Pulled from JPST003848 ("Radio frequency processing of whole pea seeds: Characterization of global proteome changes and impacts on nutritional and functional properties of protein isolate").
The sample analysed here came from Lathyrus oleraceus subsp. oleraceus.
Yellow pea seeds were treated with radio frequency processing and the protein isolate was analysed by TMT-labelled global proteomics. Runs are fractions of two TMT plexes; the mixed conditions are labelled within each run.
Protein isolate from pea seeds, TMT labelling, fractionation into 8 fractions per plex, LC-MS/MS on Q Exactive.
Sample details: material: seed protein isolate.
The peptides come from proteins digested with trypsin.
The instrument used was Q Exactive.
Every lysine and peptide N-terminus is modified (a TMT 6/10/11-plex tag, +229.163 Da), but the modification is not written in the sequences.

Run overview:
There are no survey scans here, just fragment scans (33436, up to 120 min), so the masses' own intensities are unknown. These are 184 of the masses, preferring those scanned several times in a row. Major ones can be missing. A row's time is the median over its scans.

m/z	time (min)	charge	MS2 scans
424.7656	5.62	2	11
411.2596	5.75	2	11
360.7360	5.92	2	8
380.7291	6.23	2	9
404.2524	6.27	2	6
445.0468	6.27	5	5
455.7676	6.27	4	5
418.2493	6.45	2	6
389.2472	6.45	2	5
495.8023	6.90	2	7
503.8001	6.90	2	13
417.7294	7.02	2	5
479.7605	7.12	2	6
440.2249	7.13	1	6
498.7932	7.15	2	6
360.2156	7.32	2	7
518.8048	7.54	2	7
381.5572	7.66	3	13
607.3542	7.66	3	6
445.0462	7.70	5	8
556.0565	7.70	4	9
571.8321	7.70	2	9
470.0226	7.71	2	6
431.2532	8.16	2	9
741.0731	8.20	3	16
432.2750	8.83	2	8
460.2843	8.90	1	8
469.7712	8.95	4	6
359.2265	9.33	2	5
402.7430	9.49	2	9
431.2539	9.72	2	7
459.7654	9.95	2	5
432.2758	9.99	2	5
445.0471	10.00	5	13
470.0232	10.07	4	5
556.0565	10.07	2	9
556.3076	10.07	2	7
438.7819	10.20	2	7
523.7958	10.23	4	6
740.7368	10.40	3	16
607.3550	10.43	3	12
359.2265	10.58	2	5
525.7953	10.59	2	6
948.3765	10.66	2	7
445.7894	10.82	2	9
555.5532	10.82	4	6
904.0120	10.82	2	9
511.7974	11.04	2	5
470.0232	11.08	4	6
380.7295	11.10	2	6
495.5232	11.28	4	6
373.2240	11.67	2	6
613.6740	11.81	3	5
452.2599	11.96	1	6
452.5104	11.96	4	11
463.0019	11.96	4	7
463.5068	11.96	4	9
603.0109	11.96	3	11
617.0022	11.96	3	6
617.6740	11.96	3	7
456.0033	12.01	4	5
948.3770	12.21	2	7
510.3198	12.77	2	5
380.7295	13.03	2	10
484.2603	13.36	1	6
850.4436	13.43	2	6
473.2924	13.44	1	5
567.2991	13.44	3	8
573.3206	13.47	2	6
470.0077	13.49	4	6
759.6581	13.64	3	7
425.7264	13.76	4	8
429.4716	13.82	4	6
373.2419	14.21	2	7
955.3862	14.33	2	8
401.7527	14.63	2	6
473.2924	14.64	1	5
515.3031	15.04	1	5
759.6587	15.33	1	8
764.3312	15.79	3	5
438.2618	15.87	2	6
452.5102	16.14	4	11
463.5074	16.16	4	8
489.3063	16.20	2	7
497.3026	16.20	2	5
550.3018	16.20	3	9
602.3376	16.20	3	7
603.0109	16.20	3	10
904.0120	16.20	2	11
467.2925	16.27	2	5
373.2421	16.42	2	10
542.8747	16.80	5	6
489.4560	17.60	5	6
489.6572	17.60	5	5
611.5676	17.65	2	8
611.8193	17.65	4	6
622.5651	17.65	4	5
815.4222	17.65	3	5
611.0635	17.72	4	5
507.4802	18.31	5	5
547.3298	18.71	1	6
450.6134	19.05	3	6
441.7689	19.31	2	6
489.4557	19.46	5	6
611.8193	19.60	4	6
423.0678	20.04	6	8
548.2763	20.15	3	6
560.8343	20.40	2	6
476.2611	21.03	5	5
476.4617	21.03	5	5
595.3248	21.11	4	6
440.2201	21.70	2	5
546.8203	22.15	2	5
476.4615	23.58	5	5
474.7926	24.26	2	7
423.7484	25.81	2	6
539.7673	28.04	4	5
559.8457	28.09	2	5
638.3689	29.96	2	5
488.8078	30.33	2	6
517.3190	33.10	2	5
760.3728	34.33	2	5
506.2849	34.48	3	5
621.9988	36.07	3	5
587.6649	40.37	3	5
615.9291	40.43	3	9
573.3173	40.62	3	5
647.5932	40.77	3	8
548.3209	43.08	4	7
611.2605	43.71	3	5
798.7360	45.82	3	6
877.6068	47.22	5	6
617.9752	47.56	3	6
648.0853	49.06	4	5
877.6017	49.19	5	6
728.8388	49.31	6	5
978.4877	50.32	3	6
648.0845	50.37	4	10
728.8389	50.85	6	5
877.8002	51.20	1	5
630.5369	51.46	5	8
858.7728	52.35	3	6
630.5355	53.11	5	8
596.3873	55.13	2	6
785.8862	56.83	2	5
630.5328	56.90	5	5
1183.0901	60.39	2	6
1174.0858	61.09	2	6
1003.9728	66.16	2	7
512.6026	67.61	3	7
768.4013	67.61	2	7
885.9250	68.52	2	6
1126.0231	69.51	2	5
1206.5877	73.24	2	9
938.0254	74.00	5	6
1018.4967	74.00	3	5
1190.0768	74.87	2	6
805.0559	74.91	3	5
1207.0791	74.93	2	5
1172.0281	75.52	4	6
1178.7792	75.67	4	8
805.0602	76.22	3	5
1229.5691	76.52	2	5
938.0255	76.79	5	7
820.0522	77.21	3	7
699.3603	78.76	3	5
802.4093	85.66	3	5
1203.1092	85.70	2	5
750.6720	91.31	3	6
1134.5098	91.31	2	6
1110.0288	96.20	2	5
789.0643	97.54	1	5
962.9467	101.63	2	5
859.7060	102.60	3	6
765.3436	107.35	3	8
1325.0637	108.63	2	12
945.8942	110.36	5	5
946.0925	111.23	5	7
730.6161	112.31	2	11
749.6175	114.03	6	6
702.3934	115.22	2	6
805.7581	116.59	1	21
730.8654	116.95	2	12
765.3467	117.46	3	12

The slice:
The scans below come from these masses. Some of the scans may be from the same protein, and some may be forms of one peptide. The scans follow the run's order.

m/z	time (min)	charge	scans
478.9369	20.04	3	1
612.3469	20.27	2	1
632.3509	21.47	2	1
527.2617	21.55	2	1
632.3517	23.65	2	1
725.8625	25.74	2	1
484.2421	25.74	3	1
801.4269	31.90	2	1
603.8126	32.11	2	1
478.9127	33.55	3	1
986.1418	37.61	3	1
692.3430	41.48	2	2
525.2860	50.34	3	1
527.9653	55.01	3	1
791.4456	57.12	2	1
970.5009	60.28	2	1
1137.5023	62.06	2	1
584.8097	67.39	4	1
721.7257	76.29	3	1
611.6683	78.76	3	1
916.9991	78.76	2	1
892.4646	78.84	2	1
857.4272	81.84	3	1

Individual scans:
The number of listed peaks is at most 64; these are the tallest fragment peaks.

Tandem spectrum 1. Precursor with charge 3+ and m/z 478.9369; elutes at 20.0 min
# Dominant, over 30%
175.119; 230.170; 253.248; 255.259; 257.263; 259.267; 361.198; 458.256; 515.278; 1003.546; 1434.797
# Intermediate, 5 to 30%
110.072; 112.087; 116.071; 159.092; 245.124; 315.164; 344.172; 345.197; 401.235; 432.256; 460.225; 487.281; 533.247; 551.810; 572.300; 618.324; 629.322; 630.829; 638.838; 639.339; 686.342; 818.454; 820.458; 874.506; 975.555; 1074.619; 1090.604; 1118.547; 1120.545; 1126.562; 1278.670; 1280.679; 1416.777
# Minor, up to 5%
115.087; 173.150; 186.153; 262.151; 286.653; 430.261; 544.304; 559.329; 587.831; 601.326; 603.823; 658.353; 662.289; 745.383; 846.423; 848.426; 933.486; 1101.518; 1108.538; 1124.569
Best hit: DDKGEVASR
Estimated confidence: high
Runners-up: -
Protein: Uncharacterized protein (KIW84_012355, A0A9D5GW67)
Labelled peaks: 112.087 [imm(R-NH3)], 175.119 [y1+], 230.170 [cleaved tag], 245.124 [y2-NH3+], 262.151 [y2+], 345.197 [b1+], 432.256 [y4+], 460.225 [b2+], 551.810 [b6++], 618.324 [y6+], 874.506 [b4+], 975.555 [a5+], 1003.546 [b5+], 1090.604 [y8+], 1434.797 [precursor+]

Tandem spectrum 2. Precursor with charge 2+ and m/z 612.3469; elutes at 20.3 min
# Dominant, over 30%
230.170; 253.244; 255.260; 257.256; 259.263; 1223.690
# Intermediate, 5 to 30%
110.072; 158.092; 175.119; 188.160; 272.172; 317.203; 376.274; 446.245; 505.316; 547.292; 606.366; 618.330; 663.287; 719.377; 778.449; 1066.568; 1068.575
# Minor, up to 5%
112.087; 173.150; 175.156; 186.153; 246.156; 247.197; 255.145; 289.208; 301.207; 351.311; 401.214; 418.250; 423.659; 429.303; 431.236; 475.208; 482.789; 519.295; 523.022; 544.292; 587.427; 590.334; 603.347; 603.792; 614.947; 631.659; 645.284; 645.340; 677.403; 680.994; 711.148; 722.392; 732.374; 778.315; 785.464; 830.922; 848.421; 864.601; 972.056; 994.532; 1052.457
Best hit: SETATEK
Estimated confidence: fairly high
Runners-up: -
Protein: Sulfite reductase [ferredoxin], chloroplastic (SIR, Q75NZ0)
Labelled peaks: 230.170 [cleaved tag], 289.208 [a1+], 317.203 [b1+], 376.274 [y1+], 418.250 [a2+], 446.245 [b2+], 505.316 [y2+], 519.295 [a3+], 547.292 [b3+], 590.334 [a4+], 603.347 [precursor-H2O++], 606.366 [y3+], 618.330 [b4+], 677.403 [y4+], 719.377 [b5+], 778.449 [y5+], 848.421 [b6+], 1223.690 [precursor+]

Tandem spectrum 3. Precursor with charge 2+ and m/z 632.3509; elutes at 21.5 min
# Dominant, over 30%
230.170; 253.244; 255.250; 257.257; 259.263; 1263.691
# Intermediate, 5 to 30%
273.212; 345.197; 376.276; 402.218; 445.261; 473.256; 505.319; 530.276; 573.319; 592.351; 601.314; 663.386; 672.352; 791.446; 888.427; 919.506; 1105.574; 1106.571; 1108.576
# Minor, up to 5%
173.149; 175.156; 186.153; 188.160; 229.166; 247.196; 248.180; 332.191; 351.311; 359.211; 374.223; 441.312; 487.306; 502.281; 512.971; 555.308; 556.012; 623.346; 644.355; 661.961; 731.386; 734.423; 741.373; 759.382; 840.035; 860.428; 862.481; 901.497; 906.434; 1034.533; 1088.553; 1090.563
Best hit: DGAGAASEK
Estimated confidence: high
Runners-up: -
Protein: Thioredoxin-like protein cxxs1 (KIW84_015597, A0A9D5H0M8)
Labelled peaks: 230.170 [cleaved tag], 345.197 [b1+], 374.223 [a2+], 376.276 [y1+], 402.218 [b2+], 445.261 [a3+], 473.256 [b3+], 487.306 [y2-H2O+], 502.281 [a4+], 505.319 [y2+], 530.276 [b4+], 573.319 [a5+], 592.351 [y3+], 601.314 [b5+], 623.346 [precursor-H2O++], 644.355 [a6+], 663.386 [y4+], 672.352 [b6+], 731.386 [a7+], 734.423 [y5+], 741.373 [b7-H2O+], 759.382 [b7+], 791.446 [y6+], 860.428 [a8+], 862.481 [y7+], 888.427 [b8+], 901.497 [y8-H2O+], 919.506 [y8+], 1263.691 [precursor+]

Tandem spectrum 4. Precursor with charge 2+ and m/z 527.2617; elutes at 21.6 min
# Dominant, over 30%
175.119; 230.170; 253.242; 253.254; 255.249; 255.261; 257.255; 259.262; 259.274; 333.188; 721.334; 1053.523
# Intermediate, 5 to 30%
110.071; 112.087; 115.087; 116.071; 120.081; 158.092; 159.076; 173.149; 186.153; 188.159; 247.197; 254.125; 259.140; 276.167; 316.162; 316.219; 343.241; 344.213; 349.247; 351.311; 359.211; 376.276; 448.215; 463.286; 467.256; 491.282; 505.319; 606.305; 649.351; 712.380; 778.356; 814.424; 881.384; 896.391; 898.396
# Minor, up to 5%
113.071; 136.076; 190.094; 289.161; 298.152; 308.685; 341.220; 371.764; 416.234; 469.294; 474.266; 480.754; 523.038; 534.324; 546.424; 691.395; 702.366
Best hit: NFDDGTR
Estimated confidence: fairly high
Runners-up: -
Protein: 60S ribosomal protein L27 (KIW84_014168, A0A9D5BME2)
Labelled peaks: 112.087 [imm(R-NH3)], 120.081 [imm(F)], 158.092 [y1-NH3+], 175.119 [y1+], 230.170 [cleaved tag], 259.140 [y2-NH3+], 276.167 [y2+], 316.162 [y3-NH3+], 316.219 [a1+], 333.188 [y3+], 344.213 [b1+], 448.215 [y4+], 463.286 [a2+], 491.282 [b2+], 606.305 [b3+], 721.334 [b4+], 778.356 [b5+], 1053.523 [precursor+]

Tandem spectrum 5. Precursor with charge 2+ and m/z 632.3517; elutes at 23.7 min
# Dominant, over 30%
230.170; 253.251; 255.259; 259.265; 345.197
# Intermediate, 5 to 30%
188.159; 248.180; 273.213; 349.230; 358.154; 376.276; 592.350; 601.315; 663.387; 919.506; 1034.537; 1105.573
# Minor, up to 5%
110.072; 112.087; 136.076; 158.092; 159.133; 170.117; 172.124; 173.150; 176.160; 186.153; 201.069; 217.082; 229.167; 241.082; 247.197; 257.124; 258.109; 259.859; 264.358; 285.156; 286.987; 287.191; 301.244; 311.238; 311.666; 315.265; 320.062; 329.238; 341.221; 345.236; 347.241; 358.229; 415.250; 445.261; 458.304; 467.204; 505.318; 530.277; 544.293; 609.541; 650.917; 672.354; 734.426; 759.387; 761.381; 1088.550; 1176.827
Same precursor as scan 3, but 2 min later. The peaks in common include scan 3's b6+, b7+, y1+, y2+, y3+, y4+, y5+ and y8+.
Best hit: DGAGAASEK
Estimated confidence: high
Runners-up: -
Protein: Thioredoxin-like protein cxxs1 (KIW84_015597, A0A9D5H0M8)
Labelled peaks: 230.170 [cleaved tag], 257.124 [internal GAGA], 345.197 [b1+], 376.276 [y1+], 445.261 [a3+], 505.318 [y2+], 530.277 [b4+], 592.350 [y3+], 601.315 [b5+], 663.387 [y4+], 672.354 [b6+], 734.426 [y5+], 759.387 [b7+], 919.506 [y8+]

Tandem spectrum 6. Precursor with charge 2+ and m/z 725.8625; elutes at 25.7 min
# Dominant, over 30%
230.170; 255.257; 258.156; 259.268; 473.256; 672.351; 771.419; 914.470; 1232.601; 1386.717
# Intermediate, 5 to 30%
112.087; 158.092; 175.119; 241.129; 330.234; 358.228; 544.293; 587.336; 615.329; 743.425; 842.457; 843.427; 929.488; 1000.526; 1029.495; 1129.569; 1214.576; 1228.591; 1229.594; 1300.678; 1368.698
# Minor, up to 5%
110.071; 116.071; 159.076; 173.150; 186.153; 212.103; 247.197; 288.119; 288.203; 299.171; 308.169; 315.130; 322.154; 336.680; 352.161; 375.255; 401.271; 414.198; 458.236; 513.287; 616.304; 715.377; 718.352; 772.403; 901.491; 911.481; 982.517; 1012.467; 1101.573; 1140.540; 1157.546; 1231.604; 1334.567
Best hit: QDAAGVASAEM(ox)R
Estimated confidence: high
Runners-up: -
Protein: SMP domain-containing protein (KIW84_065611, A0A9D4WHP1)
Labelled peaks: 112.087 [imm(R-NH3)], 158.092 [y1-NH3+], 175.119 [y1+], 230.170 [cleaved tag], 258.156 [y2-CH4SO+], 288.119 [internal SAE], 299.171 [internal AAGV], 315.130 [internal DAAG], 322.154 [y2+], 330.234 [a1+], 358.228 [b1+], 458.236 [y4-CH4SO+], 473.256 [b2+], 544.293 [b3+], 587.336 [a4+], 615.329 [b4+], 616.304 [y6-CH4SO+], 672.351 [b5+], 715.377 [y7-CH4SO+], 743.425 [a6+], 771.419 [b6+], 842.457 [b7+], 843.427 [y9-CH4SO+], 901.491 [a8+], 911.481 [b8-H2O+], 914.470 [y10-CH4SO+], 929.488 [b8+], 982.517 [b9-H2O+], 1000.526 [b9+], 1029.495 [y11-CH4SO+], 1101.573 [a10+], 1129.569 [b10+]

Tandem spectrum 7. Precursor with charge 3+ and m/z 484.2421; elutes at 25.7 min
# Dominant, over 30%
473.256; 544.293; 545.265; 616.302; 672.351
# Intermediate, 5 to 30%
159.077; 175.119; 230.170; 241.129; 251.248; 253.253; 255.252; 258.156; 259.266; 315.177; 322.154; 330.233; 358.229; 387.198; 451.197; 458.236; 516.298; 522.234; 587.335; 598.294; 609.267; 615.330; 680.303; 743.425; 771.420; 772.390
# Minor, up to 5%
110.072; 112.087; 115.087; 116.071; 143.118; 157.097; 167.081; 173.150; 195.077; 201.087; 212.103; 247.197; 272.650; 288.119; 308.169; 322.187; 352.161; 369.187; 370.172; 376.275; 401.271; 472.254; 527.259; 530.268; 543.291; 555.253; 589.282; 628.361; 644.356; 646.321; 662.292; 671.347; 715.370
Same neutral mass as scan 6, at another charge and at about the same time. Shared peaks include that scan's b1+, b2+, b3+, b4+, b5+, b6+, y1+ and y2+.
Best hit: QDAAGVASAEM(ox)R
Estimated confidence: high
Runners-up: -
Protein: SMP domain-containing protein (KIW84_065611, A0A9D4WHP1)
Labelled peaks: 112.087 [imm(R-NH3)], 157.097 [internal GV], 159.077 [internal AS], 175.119 [y1+], 201.087 [internal AE], 230.170 [cleaved tag], 258.156 [y2-CH4SO+], 288.119 [internal SAE], 322.154 [y2+], 330.233 [a1+], 358.229 [b1+], 387.198 [y3-CH4SO+], 451.197 [y3+], 458.236 [y4-CH4SO+], 473.256 [b2+], 516.298 [a3+], 522.234 [y4+], 544.293 [b3+], 545.265 [y5-CH4SO+], 587.335 [a4+], 609.267 [y5+], 615.330 [b4+], 616.302 [y6-CH4SO+], 644.356 [a5+], 662.292 [y6-H2O+], 672.351 [b5+], 680.303 [y6+], 715.370 [y7-CH4SO+], 743.425 [a6+], 771.420 [b6+], 772.390 [y8-CH4SO+]

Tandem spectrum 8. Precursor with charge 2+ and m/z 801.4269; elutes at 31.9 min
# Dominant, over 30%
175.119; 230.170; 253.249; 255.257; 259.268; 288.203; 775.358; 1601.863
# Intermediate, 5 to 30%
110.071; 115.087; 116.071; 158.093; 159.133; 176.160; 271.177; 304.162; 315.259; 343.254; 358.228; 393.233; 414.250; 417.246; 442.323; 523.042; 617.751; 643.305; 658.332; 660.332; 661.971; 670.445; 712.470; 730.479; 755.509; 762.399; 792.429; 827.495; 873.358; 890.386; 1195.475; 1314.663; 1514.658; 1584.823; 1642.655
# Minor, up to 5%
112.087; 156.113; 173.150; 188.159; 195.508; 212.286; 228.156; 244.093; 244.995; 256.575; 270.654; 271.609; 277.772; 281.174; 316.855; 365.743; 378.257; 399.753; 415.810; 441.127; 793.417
Best hit: unknown

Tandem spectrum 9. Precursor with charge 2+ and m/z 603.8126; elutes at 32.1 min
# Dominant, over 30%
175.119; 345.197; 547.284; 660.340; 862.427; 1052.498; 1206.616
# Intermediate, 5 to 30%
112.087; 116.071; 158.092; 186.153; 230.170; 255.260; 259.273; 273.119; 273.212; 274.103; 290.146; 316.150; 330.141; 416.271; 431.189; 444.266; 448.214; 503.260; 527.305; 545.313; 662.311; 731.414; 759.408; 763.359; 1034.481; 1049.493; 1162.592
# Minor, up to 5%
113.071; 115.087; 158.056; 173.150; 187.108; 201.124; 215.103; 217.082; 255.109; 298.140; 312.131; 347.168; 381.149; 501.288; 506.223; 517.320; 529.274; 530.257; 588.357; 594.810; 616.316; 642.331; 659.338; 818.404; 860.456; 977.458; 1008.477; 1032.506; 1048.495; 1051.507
Best hit: DVTDVTGDR
Estimated confidence: high
Runners-up: -
Protein: SMP domain-containing protein (KIW84_065611, A0A9D4WHP1)
Labelled peaks: 112.087 [imm(R-NH3)], 158.092 [y1-NH3+], 175.119 [y1+], 187.108 [internal DV-CO], 201.124 [internal VT], 215.103 [internal DV], 217.082 [internal TD], 230.170 [cleaved tag], 273.119 [y2-NH3+], 274.103 [internal TGD], 290.146 [y2+], 298.140 [internal VTD-H2O], 316.150 [internal VTD], 330.141 [y3-NH3+], 345.197 [b1+], 347.168 [y3+], 416.271 [a2+], 431.189 [y4-NH3+], 444.266 [b2+], 448.214 [y4+], 517.320 [a3+], 527.305 [b3-H2O+], 529.274 [y5-H2O+], 530.257 [y5-NH3+], 545.313 [b3+], 547.284 [y5+], 594.810 [precursor-H2O++], 642.331 [b4-H2O+], 660.340 [b4+], 662.311 [y6+], 731.414 [a5+], 759.408 [b5+], 763.359 [y7+], 860.456 [b6+], 862.427 [y8+], 1032.506 [b8+], 1206.616 [precursor+]

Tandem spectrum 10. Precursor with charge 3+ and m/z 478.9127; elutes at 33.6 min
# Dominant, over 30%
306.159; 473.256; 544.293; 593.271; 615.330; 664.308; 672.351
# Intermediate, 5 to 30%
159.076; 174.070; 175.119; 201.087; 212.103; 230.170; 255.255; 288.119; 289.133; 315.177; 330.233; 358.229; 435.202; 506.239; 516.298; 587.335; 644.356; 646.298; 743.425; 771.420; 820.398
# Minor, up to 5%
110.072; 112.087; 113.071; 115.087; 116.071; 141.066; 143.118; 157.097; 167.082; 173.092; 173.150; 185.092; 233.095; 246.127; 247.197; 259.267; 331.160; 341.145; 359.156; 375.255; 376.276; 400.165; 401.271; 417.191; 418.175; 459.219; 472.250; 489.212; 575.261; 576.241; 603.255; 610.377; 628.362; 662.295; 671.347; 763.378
Against scan 7, the neutral mass is about 15.99 Da lighter. Shared peaks include scan 7's b1+, b2+, b3+, b4+, b5+, b6+ and y1+. Shifted by that mass: scan 7's y2+ to 306.159, y3+ to 435.202, y4+ to 506.239, y5+ to 593.271, y6+ to 664.308.
Best hit: QDAAGVASAEMR
Estimated confidence: high
Runners-up: -
Protein: SMP domain-containing protein (KIW84_065611, A0A9D4WHP1)
Labelled peaks: 112.087 [imm(R-NH3)], 141.066 [internal AS-H2O], 157.097 [internal GV], 159.076 [internal AS], 173.092 [internal AE-CO], 175.119 [y1+], 201.087 [internal AE], 230.170 [cleaved tag], 288.119 [internal SAE], 289.133 [y2-NH3+], 306.159 [y2+], 330.233 [a1+], 358.229 [b1+], 359.156 [internal ASAE], 417.191 [y3-H2O+], 418.175 [y3-NH3+], 435.202 [y3+], 473.256 [b2+], 489.212 [y4-NH3+], 506.239 [y4+], 516.298 [a3+], 544.293 [b3+], 575.261 [y5-H2O+], 576.241 [y5-NH3+], 587.335 [a4+], 593.271 [y5+], 615.330 [b4+], 644.356 [a5+], 646.298 [y6-H2O+], 664.308 [y6+], 672.351 [b5+], 743.425 [a6+], 763.378 [y7+], 771.420 [b6+], 820.398 [y8+]

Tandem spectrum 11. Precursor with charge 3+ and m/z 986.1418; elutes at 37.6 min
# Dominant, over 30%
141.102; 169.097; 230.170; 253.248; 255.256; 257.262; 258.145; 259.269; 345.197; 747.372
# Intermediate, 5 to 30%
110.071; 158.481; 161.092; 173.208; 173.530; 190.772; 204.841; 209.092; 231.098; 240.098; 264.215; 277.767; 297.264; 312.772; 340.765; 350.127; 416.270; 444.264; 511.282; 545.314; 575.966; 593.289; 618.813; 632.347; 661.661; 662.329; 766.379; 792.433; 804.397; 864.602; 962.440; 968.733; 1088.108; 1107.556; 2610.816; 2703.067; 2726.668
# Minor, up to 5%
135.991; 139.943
Best hit: DVTSN(deam)GPAEEHKEEASATEEQPAA
Estimated confidence: medium
Runners-up: -
Protein: Clathrin light chain (KIW84_015471, A0A9D5H0Z2), if the peptide is right
Labelled peaks: 110.071 [imm(H)], 161.092 [y2+], 230.170 [cleaved tag], 258.145 [y3+], 345.197 [b1+], 416.270 [a2+], 444.264 [b2+], 545.314 [b3+], 632.347 [b4+], 747.372 [b5+], 804.397 [b6+]

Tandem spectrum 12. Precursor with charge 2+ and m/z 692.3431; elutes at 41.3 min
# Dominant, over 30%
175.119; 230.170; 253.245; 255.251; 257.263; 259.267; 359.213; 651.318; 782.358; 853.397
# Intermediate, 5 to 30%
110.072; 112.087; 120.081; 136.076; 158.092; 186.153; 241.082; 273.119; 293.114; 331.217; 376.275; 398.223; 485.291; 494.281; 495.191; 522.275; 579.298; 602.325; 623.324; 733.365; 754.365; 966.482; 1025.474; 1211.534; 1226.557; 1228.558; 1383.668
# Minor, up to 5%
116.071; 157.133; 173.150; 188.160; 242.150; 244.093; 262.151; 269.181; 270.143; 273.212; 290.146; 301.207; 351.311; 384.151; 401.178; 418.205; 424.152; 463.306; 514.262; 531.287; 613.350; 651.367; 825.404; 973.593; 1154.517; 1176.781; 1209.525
Best hit: EYEMALQDR
Estimated confidence: high
Runners-up: -
Protein: Ig-like domain-containing protein (KIW84_077127, A0A9D4VYB9)
Labelled peaks: 112.087 [imm(R-NH3)], 136.076 [imm(Y)], 158.092 [y1-NH3+], 175.119 [y1+], 230.170 [cleaved tag], 273.119 [y2-NH3+], 290.146 [y2+], 331.217 [a1+], 359.213 [b1+], 401.178 [y3-NH3+], 418.205 [y3+], 424.152 [internal YEM], 494.281 [a2+], 495.191 [internal YEMA], 514.262 [y4-NH3+], 522.275 [b2+], 531.287 [y4+], 602.325 [y5+], 623.324 [a3+], 651.318 [b3+], 733.365 [y6+], 754.365 [a4+], 782.358 [b4+], 825.404 [a5+], 853.397 [b5+], 966.482 [b6+], 1025.474 [y8+], 1383.668 [precursor+]

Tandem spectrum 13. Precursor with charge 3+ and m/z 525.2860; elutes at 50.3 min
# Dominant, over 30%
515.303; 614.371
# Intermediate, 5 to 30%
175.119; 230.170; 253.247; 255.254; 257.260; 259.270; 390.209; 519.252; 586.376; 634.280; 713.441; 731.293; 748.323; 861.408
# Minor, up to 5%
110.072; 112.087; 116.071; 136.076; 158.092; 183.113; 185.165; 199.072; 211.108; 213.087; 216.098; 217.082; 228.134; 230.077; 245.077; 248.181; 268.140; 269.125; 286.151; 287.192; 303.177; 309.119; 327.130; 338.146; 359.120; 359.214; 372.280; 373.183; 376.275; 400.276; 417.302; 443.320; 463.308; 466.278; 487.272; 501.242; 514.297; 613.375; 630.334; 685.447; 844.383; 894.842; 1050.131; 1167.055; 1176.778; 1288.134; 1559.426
Best hit: GIDVVLNDESQR
Estimated confidence: high
Runners-up: -
Protein: Ig-like domain-containing protein (KIW84_077127, A0A9D4VYB9)
Labelled peaks: 112.087 [imm(R-NH3)], 158.092 [y1-NH3+], 175.119 [y1+], 199.072 [internal ES-H2O], 216.098 [internal SQ], 217.082 [internal ES], 228.134 [internal LN], 230.077 [internal ND], 230.170 [cleaved tag], 245.077 [internal DE], 286.151 [y2-NH3+], 287.192 [b1+], 303.177 [y2+], 359.120 [internal NDE], 372.280 [a2+], 373.183 [y3-NH3+], 390.209 [y3+], 400.276 [b2+], 501.242 [y4-H2O+], 515.303 [b3+], 519.252 [y4+], 586.376 [a4+], 614.371 [b4+], 634.280 [y5+], 685.447 [a5+], 713.441 [b5+], 731.293 [y6-NH3+], 748.323 [y6+], 844.383 [y7-NH3+], 861.408 [y7+]

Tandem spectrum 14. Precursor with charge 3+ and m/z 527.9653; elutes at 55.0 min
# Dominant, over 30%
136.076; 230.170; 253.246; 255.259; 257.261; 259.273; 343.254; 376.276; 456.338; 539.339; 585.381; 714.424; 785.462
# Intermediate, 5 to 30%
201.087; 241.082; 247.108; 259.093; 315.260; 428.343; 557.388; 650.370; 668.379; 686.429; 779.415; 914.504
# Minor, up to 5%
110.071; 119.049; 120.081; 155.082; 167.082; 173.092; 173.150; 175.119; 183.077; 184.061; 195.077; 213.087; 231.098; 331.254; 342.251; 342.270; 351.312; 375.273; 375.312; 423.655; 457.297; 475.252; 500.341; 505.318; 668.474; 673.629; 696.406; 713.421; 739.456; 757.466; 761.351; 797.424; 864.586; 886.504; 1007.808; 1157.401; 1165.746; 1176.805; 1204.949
Best hit: ILEEAEEYK
Estimated confidence: fairly high
Runners-up: -
Protein: Clathrin light chain (KIW84_015471, A0A9D5H0Z2)
Labelled peaks: 136.076 [imm(Y)], 173.092 [internal EA-CO], 183.077 [internal EA-H2O], 201.087 [internal EA], 230.170 [cleaved tag], 231.098 [internal EE-CO], 241.082 [internal EE-H2O], 259.093 [internal EE], 315.260 [a1+], 343.254 [b1+], 376.276 [y1+], 428.343 [a2+], 456.338 [b2+], 539.339 [y2+], 557.388 [a3+], 585.381 [b3+], 650.370 [y3-H2O+], 668.379 [y3+], 686.429 [a4+], 714.424 [b4+], 757.466 [a5+], 779.415 [y4-H2O+], 785.462 [b5+], 797.424 [y4+], 886.504 [a6+], 914.504 [b6+]

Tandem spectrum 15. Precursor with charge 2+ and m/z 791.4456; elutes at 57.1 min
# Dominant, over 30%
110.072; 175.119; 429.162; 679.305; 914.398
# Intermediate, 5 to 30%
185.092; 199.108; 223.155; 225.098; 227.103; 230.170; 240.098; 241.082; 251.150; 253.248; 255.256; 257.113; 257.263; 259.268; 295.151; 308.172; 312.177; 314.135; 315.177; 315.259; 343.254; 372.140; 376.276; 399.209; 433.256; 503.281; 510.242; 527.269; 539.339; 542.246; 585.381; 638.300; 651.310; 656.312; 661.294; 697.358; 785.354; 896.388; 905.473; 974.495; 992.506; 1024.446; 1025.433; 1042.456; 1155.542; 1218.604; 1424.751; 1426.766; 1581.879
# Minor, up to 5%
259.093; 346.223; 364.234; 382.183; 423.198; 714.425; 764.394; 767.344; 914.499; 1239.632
Same neutral mass as scan 14, at another charge, but 2 min later. The peaks in common include scan 14's b1+, b3+, b4+, b6+, y1+ and y2+.
Best hit: ILEEAEEYK
Estimated confidence: fairly high
Runners-up: -
Protein: Clathrin light chain (KIW84_015471, A0A9D5H0Z2)
Labelled peaks: 230.170 [cleaved tag], 315.259 [a1+], 343.254 [b1+], 376.276 [y1+], 539.339 [y2+], 585.381 [b3+], 714.425 [b4+], 914.499 [b6+], 1239.632 [y8+], 1581.879 [precursor+]

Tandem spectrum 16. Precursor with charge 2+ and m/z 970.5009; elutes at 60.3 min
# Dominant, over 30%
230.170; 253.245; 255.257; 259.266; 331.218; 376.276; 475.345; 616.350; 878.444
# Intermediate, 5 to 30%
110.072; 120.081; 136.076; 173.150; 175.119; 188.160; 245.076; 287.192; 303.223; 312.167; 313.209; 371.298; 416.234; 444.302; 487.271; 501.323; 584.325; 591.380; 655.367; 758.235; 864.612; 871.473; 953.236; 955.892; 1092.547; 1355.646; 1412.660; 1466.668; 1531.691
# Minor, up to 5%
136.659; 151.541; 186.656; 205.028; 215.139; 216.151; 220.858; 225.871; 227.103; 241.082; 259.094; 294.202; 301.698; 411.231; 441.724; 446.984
Best hit: TIGDFDVDEEDVK
Estimated confidence: fairly high
Runners-up: -
Protein: HMA domain-containing protein (KIW84_040922, A0A9D5ANN7)
Labelled peaks: 120.081 [imm(F)], 230.170 [cleaved tag], 303.223 [a1+], 331.218 [b1+], 376.276 [y1+], 444.302 [b2+], 475.345 [y2+], 501.323 [b3+], 616.350 [b4+], 878.444 [b6+], 1092.547 [b8+]

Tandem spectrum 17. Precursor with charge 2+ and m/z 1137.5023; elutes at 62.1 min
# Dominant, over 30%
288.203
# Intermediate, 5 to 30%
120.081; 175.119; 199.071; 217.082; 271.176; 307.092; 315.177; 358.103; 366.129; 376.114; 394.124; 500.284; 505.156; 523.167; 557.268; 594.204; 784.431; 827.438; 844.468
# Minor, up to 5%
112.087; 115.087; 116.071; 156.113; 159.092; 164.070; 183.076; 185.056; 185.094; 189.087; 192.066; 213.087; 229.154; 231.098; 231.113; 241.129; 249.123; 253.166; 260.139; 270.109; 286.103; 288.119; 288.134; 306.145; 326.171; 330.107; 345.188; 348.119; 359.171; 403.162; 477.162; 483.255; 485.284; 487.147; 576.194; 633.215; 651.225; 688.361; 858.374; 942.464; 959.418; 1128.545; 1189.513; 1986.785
Best hit: unassigned

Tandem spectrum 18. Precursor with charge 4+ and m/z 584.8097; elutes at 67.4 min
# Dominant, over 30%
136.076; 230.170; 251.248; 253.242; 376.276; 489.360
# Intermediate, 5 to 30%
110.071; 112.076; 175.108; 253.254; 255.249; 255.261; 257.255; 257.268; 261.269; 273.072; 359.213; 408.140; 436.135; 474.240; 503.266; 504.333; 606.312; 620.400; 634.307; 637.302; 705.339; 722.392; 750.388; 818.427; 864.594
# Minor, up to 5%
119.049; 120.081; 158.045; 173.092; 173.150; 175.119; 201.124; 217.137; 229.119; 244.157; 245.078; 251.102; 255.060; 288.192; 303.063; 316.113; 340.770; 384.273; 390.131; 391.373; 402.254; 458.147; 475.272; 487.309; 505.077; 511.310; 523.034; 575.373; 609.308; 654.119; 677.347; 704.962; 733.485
Best hit: ESGMALITAEDLDDAAQK
Estimated confidence: fairly high
Runners-up: -
Protein: Succinate--CoA ligase [ADP-forming] subunit beta, mitochondrial (KIW84_061735, A0A9D4W4K5)
Labelled peaks: 230.170 [cleaved tag], 244.157 [y2-NH3++], 288.192 [y3++], 316.113 [internal AED], 359.213 [b1+], 376.276 [y1+], 475.272 [a3+], 487.309 [y2-NH3+], 503.266 [b3+], 504.333 [y2+], 575.373 [y3+], 606.312 [a4+], 634.307 [b4+], 677.347 [a5+], 705.339 [b5+], 818.427 [b6+]

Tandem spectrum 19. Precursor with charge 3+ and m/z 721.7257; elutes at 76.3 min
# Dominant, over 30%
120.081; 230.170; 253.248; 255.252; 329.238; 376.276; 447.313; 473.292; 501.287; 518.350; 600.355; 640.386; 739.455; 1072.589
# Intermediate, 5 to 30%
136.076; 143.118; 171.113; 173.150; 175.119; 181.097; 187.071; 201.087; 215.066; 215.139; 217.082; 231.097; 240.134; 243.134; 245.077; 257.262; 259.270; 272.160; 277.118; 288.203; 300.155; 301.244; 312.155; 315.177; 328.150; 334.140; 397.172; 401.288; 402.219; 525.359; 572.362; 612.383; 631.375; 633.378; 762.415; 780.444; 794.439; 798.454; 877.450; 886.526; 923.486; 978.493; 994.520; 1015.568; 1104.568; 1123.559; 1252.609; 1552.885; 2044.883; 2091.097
Best hit: VPVDVFEGITDEDAAK
Estimated confidence: high
Runners-up: -
Protein: Succinate--CoA ligase [ADP-forming] subunit beta, mitochondrial (KIW84_061735, A0A9D4W4K5)
Labelled peaks: 120.081 [imm(F)], 230.170 [cleaved tag], 272.160 [internal GIT], 300.155 [internal EGI], 301.244 [a1+], 312.155 [internal PVD], 329.238 [b1+], 334.140 [internal FEG], 376.276 [y1+], 447.313 [y2+], 518.350 [y3+], 525.359 [b3+], 633.378 [y4+], 640.386 [b4+], 739.455 [b5+], 762.415 [y5+], 877.450 [y6+], 886.526 [b6+], 978.493 [y7+], 1015.568 [b7+], 1072.589 [b8+]

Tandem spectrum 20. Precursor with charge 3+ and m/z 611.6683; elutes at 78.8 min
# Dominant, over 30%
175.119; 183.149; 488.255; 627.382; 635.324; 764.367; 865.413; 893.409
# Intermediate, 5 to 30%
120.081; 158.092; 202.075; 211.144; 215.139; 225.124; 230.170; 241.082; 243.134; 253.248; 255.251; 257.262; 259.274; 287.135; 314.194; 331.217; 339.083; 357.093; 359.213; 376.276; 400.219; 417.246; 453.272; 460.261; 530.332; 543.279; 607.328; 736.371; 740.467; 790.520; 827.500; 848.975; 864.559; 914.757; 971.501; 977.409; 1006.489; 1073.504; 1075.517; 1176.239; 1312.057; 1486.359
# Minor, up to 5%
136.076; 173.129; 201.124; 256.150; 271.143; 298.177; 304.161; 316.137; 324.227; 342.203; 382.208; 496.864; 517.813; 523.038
Best hit: EEFEELSLPILER
Estimated confidence: high
Runners-up: -
Protein: Ig-like domain-containing protein (KIW84_077127, A0A9D4VYB9)
Labelled peaks: 120.081 [imm(F)], 158.092 [y1-NH3+], 173.129 [internal LS-CO], 175.119 [y1+], 183.149 [internal LP-CO], 201.124 [internal LS], 211.144 [internal LP], 215.139 [internal EL-CO], 225.124 [internal EL-H2O], 230.170 [cleaved tag], 243.134 [internal EL], 287.135 [y2-NH3+], 298.177 [internal SLP], 304.161 [y2+], 314.194 [y5++], 324.227 [internal LPI], 331.217 [a1+], 359.213 [b1+], 400.219 [y3-NH3+], 417.246 [y3+], 453.272 [internal PILE], 460.261 [a2+], 488.255 [b2+], 530.332 [y4+], 607.328 [a3+], 627.382 [y5+], 635.324 [b3+], 736.371 [a4+], 740.467 [y6+], 764.367 [b4+], 827.500 [y7+], 865.413 [a5+], 893.409 [b5+], 1006.489 [b6+], 1075.517 [b7-H2O+]

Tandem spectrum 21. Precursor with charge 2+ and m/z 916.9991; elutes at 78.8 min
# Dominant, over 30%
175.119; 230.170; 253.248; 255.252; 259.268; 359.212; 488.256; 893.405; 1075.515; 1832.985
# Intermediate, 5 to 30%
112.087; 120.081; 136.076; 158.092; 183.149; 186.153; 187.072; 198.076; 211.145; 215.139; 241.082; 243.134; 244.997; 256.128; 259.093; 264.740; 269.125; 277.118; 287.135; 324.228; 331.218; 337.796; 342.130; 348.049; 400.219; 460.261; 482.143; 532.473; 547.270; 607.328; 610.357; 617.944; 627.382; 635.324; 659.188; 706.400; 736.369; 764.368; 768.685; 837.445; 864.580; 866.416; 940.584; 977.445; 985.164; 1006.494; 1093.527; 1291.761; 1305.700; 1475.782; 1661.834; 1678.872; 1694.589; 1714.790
Same neutral mass as scan 20, in a different charge state and at about the same time. The peaks in common include scan 20's b1+, b2+, b3+, b4+, b5+, b6+, y1+ and y5+.
Best hit: EEFEELSLPILER
Estimated confidence: high
Runners-up: -
Protein: Ig-like domain-containing protein (KIW84_077127, A0A9D4VYB9)
Labelled peaks: 112.087 [imm(R-NH3)], 120.081 [imm(F)], 158.092 [y1-NH3+], 175.119 [y1+], 230.170 [cleaved tag], 287.135 [y2-NH3+], 324.228 [internal LPI], 331.218 [a1+], 359.212 [b1+], 400.219 [y3-NH3+], 460.261 [a2+], 488.256 [b2+], 607.328 [a3+], 610.357 [y5-NH3+], 627.382 [y5+], 635.324 [b3+], 736.369 [a4+], 764.368 [b4+], 893.405 [b5+], 940.584 [y8+], 1006.494 [b6+], 1075.515 [b7-H2O+], 1093.527 [b7+], 1832.985 [precursor+]

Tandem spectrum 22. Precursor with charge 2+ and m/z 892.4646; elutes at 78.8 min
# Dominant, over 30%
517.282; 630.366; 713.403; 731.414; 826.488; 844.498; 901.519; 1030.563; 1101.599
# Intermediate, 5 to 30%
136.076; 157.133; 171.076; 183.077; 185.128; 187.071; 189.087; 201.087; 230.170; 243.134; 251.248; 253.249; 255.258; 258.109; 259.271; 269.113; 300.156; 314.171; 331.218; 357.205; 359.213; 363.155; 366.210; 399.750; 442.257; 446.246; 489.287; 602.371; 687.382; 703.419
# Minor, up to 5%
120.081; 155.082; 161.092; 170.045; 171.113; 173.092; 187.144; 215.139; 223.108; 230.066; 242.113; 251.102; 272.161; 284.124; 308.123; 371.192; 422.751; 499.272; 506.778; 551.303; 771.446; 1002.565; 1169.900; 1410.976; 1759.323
Best hit: ESALTIGEALEATSY
Estimated confidence: high
Runners-up: -
Protein: SMP domain-containing protein (KIW84_065611, A0A9D4WHP1)
Labelled peaks: 136.076 [imm(Y)], 155.082 [internal AT-H2O], 157.133 [internal AL-CO], 161.092 [internal TS-CO], 171.076 [internal TS-H2O], 171.113 [internal IG], 173.092 [internal AT], 183.077 [internal EA-H2O], 185.128 [internal AL], 187.071 [internal GE], 187.144 [internal LT-CO], 189.087 [internal TS], 201.087 [internal EA], 215.139 [internal LT], 230.170 [cleaved tag], 243.134 [internal LE], 251.102 [y2-H2O+], 258.109 [internal GEA], 269.113 [y2+], 272.161 [internal SAL], 300.156 [internal IGE], 314.171 [internal EAL], 331.218 [a1+], 359.213 [b1+], 371.192 [internal IGEA], 446.246 [b2+], 489.287 [a3+], 499.272 [b3-H2O+], 517.282 [b3+], 602.371 [a4+], 630.366 [b4+], 703.419 [a5+], 713.403 [b5-H2O+], 731.414 [b5+], 826.488 [b6-H2O+], 844.498 [b6+], 901.519 [b7+], 1002.565 [a8+], 1030.563 [b8+], 1101.599 [b9+]

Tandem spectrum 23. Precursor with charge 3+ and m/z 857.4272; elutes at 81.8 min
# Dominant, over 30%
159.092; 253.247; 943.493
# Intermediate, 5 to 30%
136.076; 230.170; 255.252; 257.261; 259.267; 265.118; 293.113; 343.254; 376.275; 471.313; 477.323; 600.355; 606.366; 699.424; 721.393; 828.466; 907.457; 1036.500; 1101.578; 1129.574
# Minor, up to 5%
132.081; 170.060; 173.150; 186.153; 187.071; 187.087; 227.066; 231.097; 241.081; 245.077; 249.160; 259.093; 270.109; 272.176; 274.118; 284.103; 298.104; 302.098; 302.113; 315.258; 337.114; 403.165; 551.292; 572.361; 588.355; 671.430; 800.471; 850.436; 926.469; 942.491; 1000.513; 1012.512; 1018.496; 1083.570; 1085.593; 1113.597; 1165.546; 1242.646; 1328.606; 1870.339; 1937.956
Best hit: LQEVEDWLYEEGEDETK
Estimated confidence: high
Runners-up: -
Protein: Ig-like domain-containing protein (KIW84_077127, A0A9D4VYB9)
Labelled peaks: 136.076 [imm(Y)], 159.092 [imm(W)], 187.071 [internal EG], 227.066 [internal ED-H2O], 230.170 [cleaved tag], 231.097 [internal ET], 241.081 [internal EE-H2O], 245.077 [internal ED], 259.093 [internal EE], 265.118 [internal YE-CO], 274.118 [internal DW-CO], 293.113 [internal YE], 302.098 [internal GED], 302.113 [internal DW], 315.258 [a1+], 343.254 [b1+], 376.275 [y1+], 471.313 [b2+], 477.323 [y2+], 572.361 [a3+], 588.355 [y3-H2O+], 600.355 [b3+], 606.366 [y3+], 671.430 [a4+], 699.424 [b4+], 721.393 [y4+], 800.471 [a5+], 828.466 [b5+], 850.436 [y5+], 907.457 [y6+], 926.469 [b6-NH3+], 943.493 [b6+], 1018.496 [y7-H2O+], 1036.500 [y7+], 1101.578 [a7+], 1129.574 [b7+], 1165.546 [y8+], 1242.646 [b8+], 1328.606 [y9+]

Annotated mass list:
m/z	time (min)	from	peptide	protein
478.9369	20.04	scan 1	DDKGEVASR	Uncharacterized protein (A0A9D5GW67)
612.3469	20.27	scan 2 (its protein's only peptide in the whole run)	SETATEK	SIR (rests on one peptide)
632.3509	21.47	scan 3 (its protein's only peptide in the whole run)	DGAGAASEK	Thioredoxin-like protein cxxs1 (A0A9D5H0M8) (rests on one peptide)
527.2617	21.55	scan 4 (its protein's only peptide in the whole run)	NFDDGTR	60S ribosomal protein L27 (A0A9D5BME2) (rests on one peptide)
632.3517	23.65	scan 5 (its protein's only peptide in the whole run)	DGAGAASEK	Thioredoxin-like protein cxxs1 (A0A9D5H0M8) (rests on one peptide)
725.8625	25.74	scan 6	QDAAGVASAEM(ox)R	SMP domain-containing protein (A0A9D4WHP1)
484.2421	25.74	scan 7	QDAAGVASAEM(ox)R	SMP domain-containing protein (A0A9D4WHP1)
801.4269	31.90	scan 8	no label	-
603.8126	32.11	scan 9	DVTDVTGDR	SMP domain-containing protein (A0A9D4WHP1)
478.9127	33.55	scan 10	QDAAGVASAEMR	SMP domain-containing protein (A0A9D4WHP1)
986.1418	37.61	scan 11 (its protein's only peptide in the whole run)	DVTSN(deam)GPAEEHKEEASATEEQPAA (uncertain)	Clathrin light chain (A0A9D5H0Z2), if the peptide is right (rests on one peptide)
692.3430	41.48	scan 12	EYEMALQDR	Ig-like domain-containing protein (A0A9D4VYB9)
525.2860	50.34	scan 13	GIDVVLNDESQR	Ig-like domain-containing protein (A0A9D4VYB9)
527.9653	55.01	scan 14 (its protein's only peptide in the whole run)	ILEEAEEYK	Clathrin light chain (A0A9D5H0Z2) (rests on one peptide)
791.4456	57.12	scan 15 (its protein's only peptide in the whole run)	ILEEAEEYK	Clathrin light chain (A0A9D5H0Z2) (rests on one peptide)
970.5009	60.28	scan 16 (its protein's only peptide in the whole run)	TIGDFDVDEEDVK	HMA domain-containing protein (A0A9D5ANN7) (rests on one peptide)
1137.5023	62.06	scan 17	no label	-
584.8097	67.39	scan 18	ESGMALITAEDLDDAAQK	Succinate--CoA ligase [ADP-forming] subunit beta, mitochondrial (A0A9D4W4K5)
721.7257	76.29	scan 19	VPVDVFEGITDEDAAK	Succinate--CoA ligase [ADP-forming] subunit beta, mitochondrial (A0A9D4W4K5)
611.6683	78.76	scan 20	EEFEELSLPILER	Ig-like domain-containing protein (A0A9D4VYB9)
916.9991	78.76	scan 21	EEFEELSLPILER	Ig-like domain-containing protein (A0A9D4VYB9)
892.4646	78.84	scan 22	ESALTIGEALEATSY	SMP domain-containing protein (A0A9D4WHP1)
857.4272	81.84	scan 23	LQEVEDWLYEEGEDETK	Ig-like domain-containing protein (A0A9D4VYB9)

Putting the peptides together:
- Scans 6, 7, 9, 10 and 22: 3 peptides of SMP domain-containing protein (KIW84_065611, A0A9D4WHP1). These scans cover residues 77-85, 128-142 and 218-229 of its 259 residues.
- Scans 12, 13, 20, 21 and 23: 4 peptides of Ig-like domain-containing protein (KIW84_077127, A0A9D4VYB9). These scans cover residues 22-33, 301-313, 605-613 and 656-672 of its 849 residues.
- Scans 18 and 19: 2 peptides of Succinate--CoA ligase [ADP-forming] subunit beta, mitochondrial (KIW84_061735, A0A9D4W4K5). These scans cover residues 182-197 and 398-415 of its 421 residues.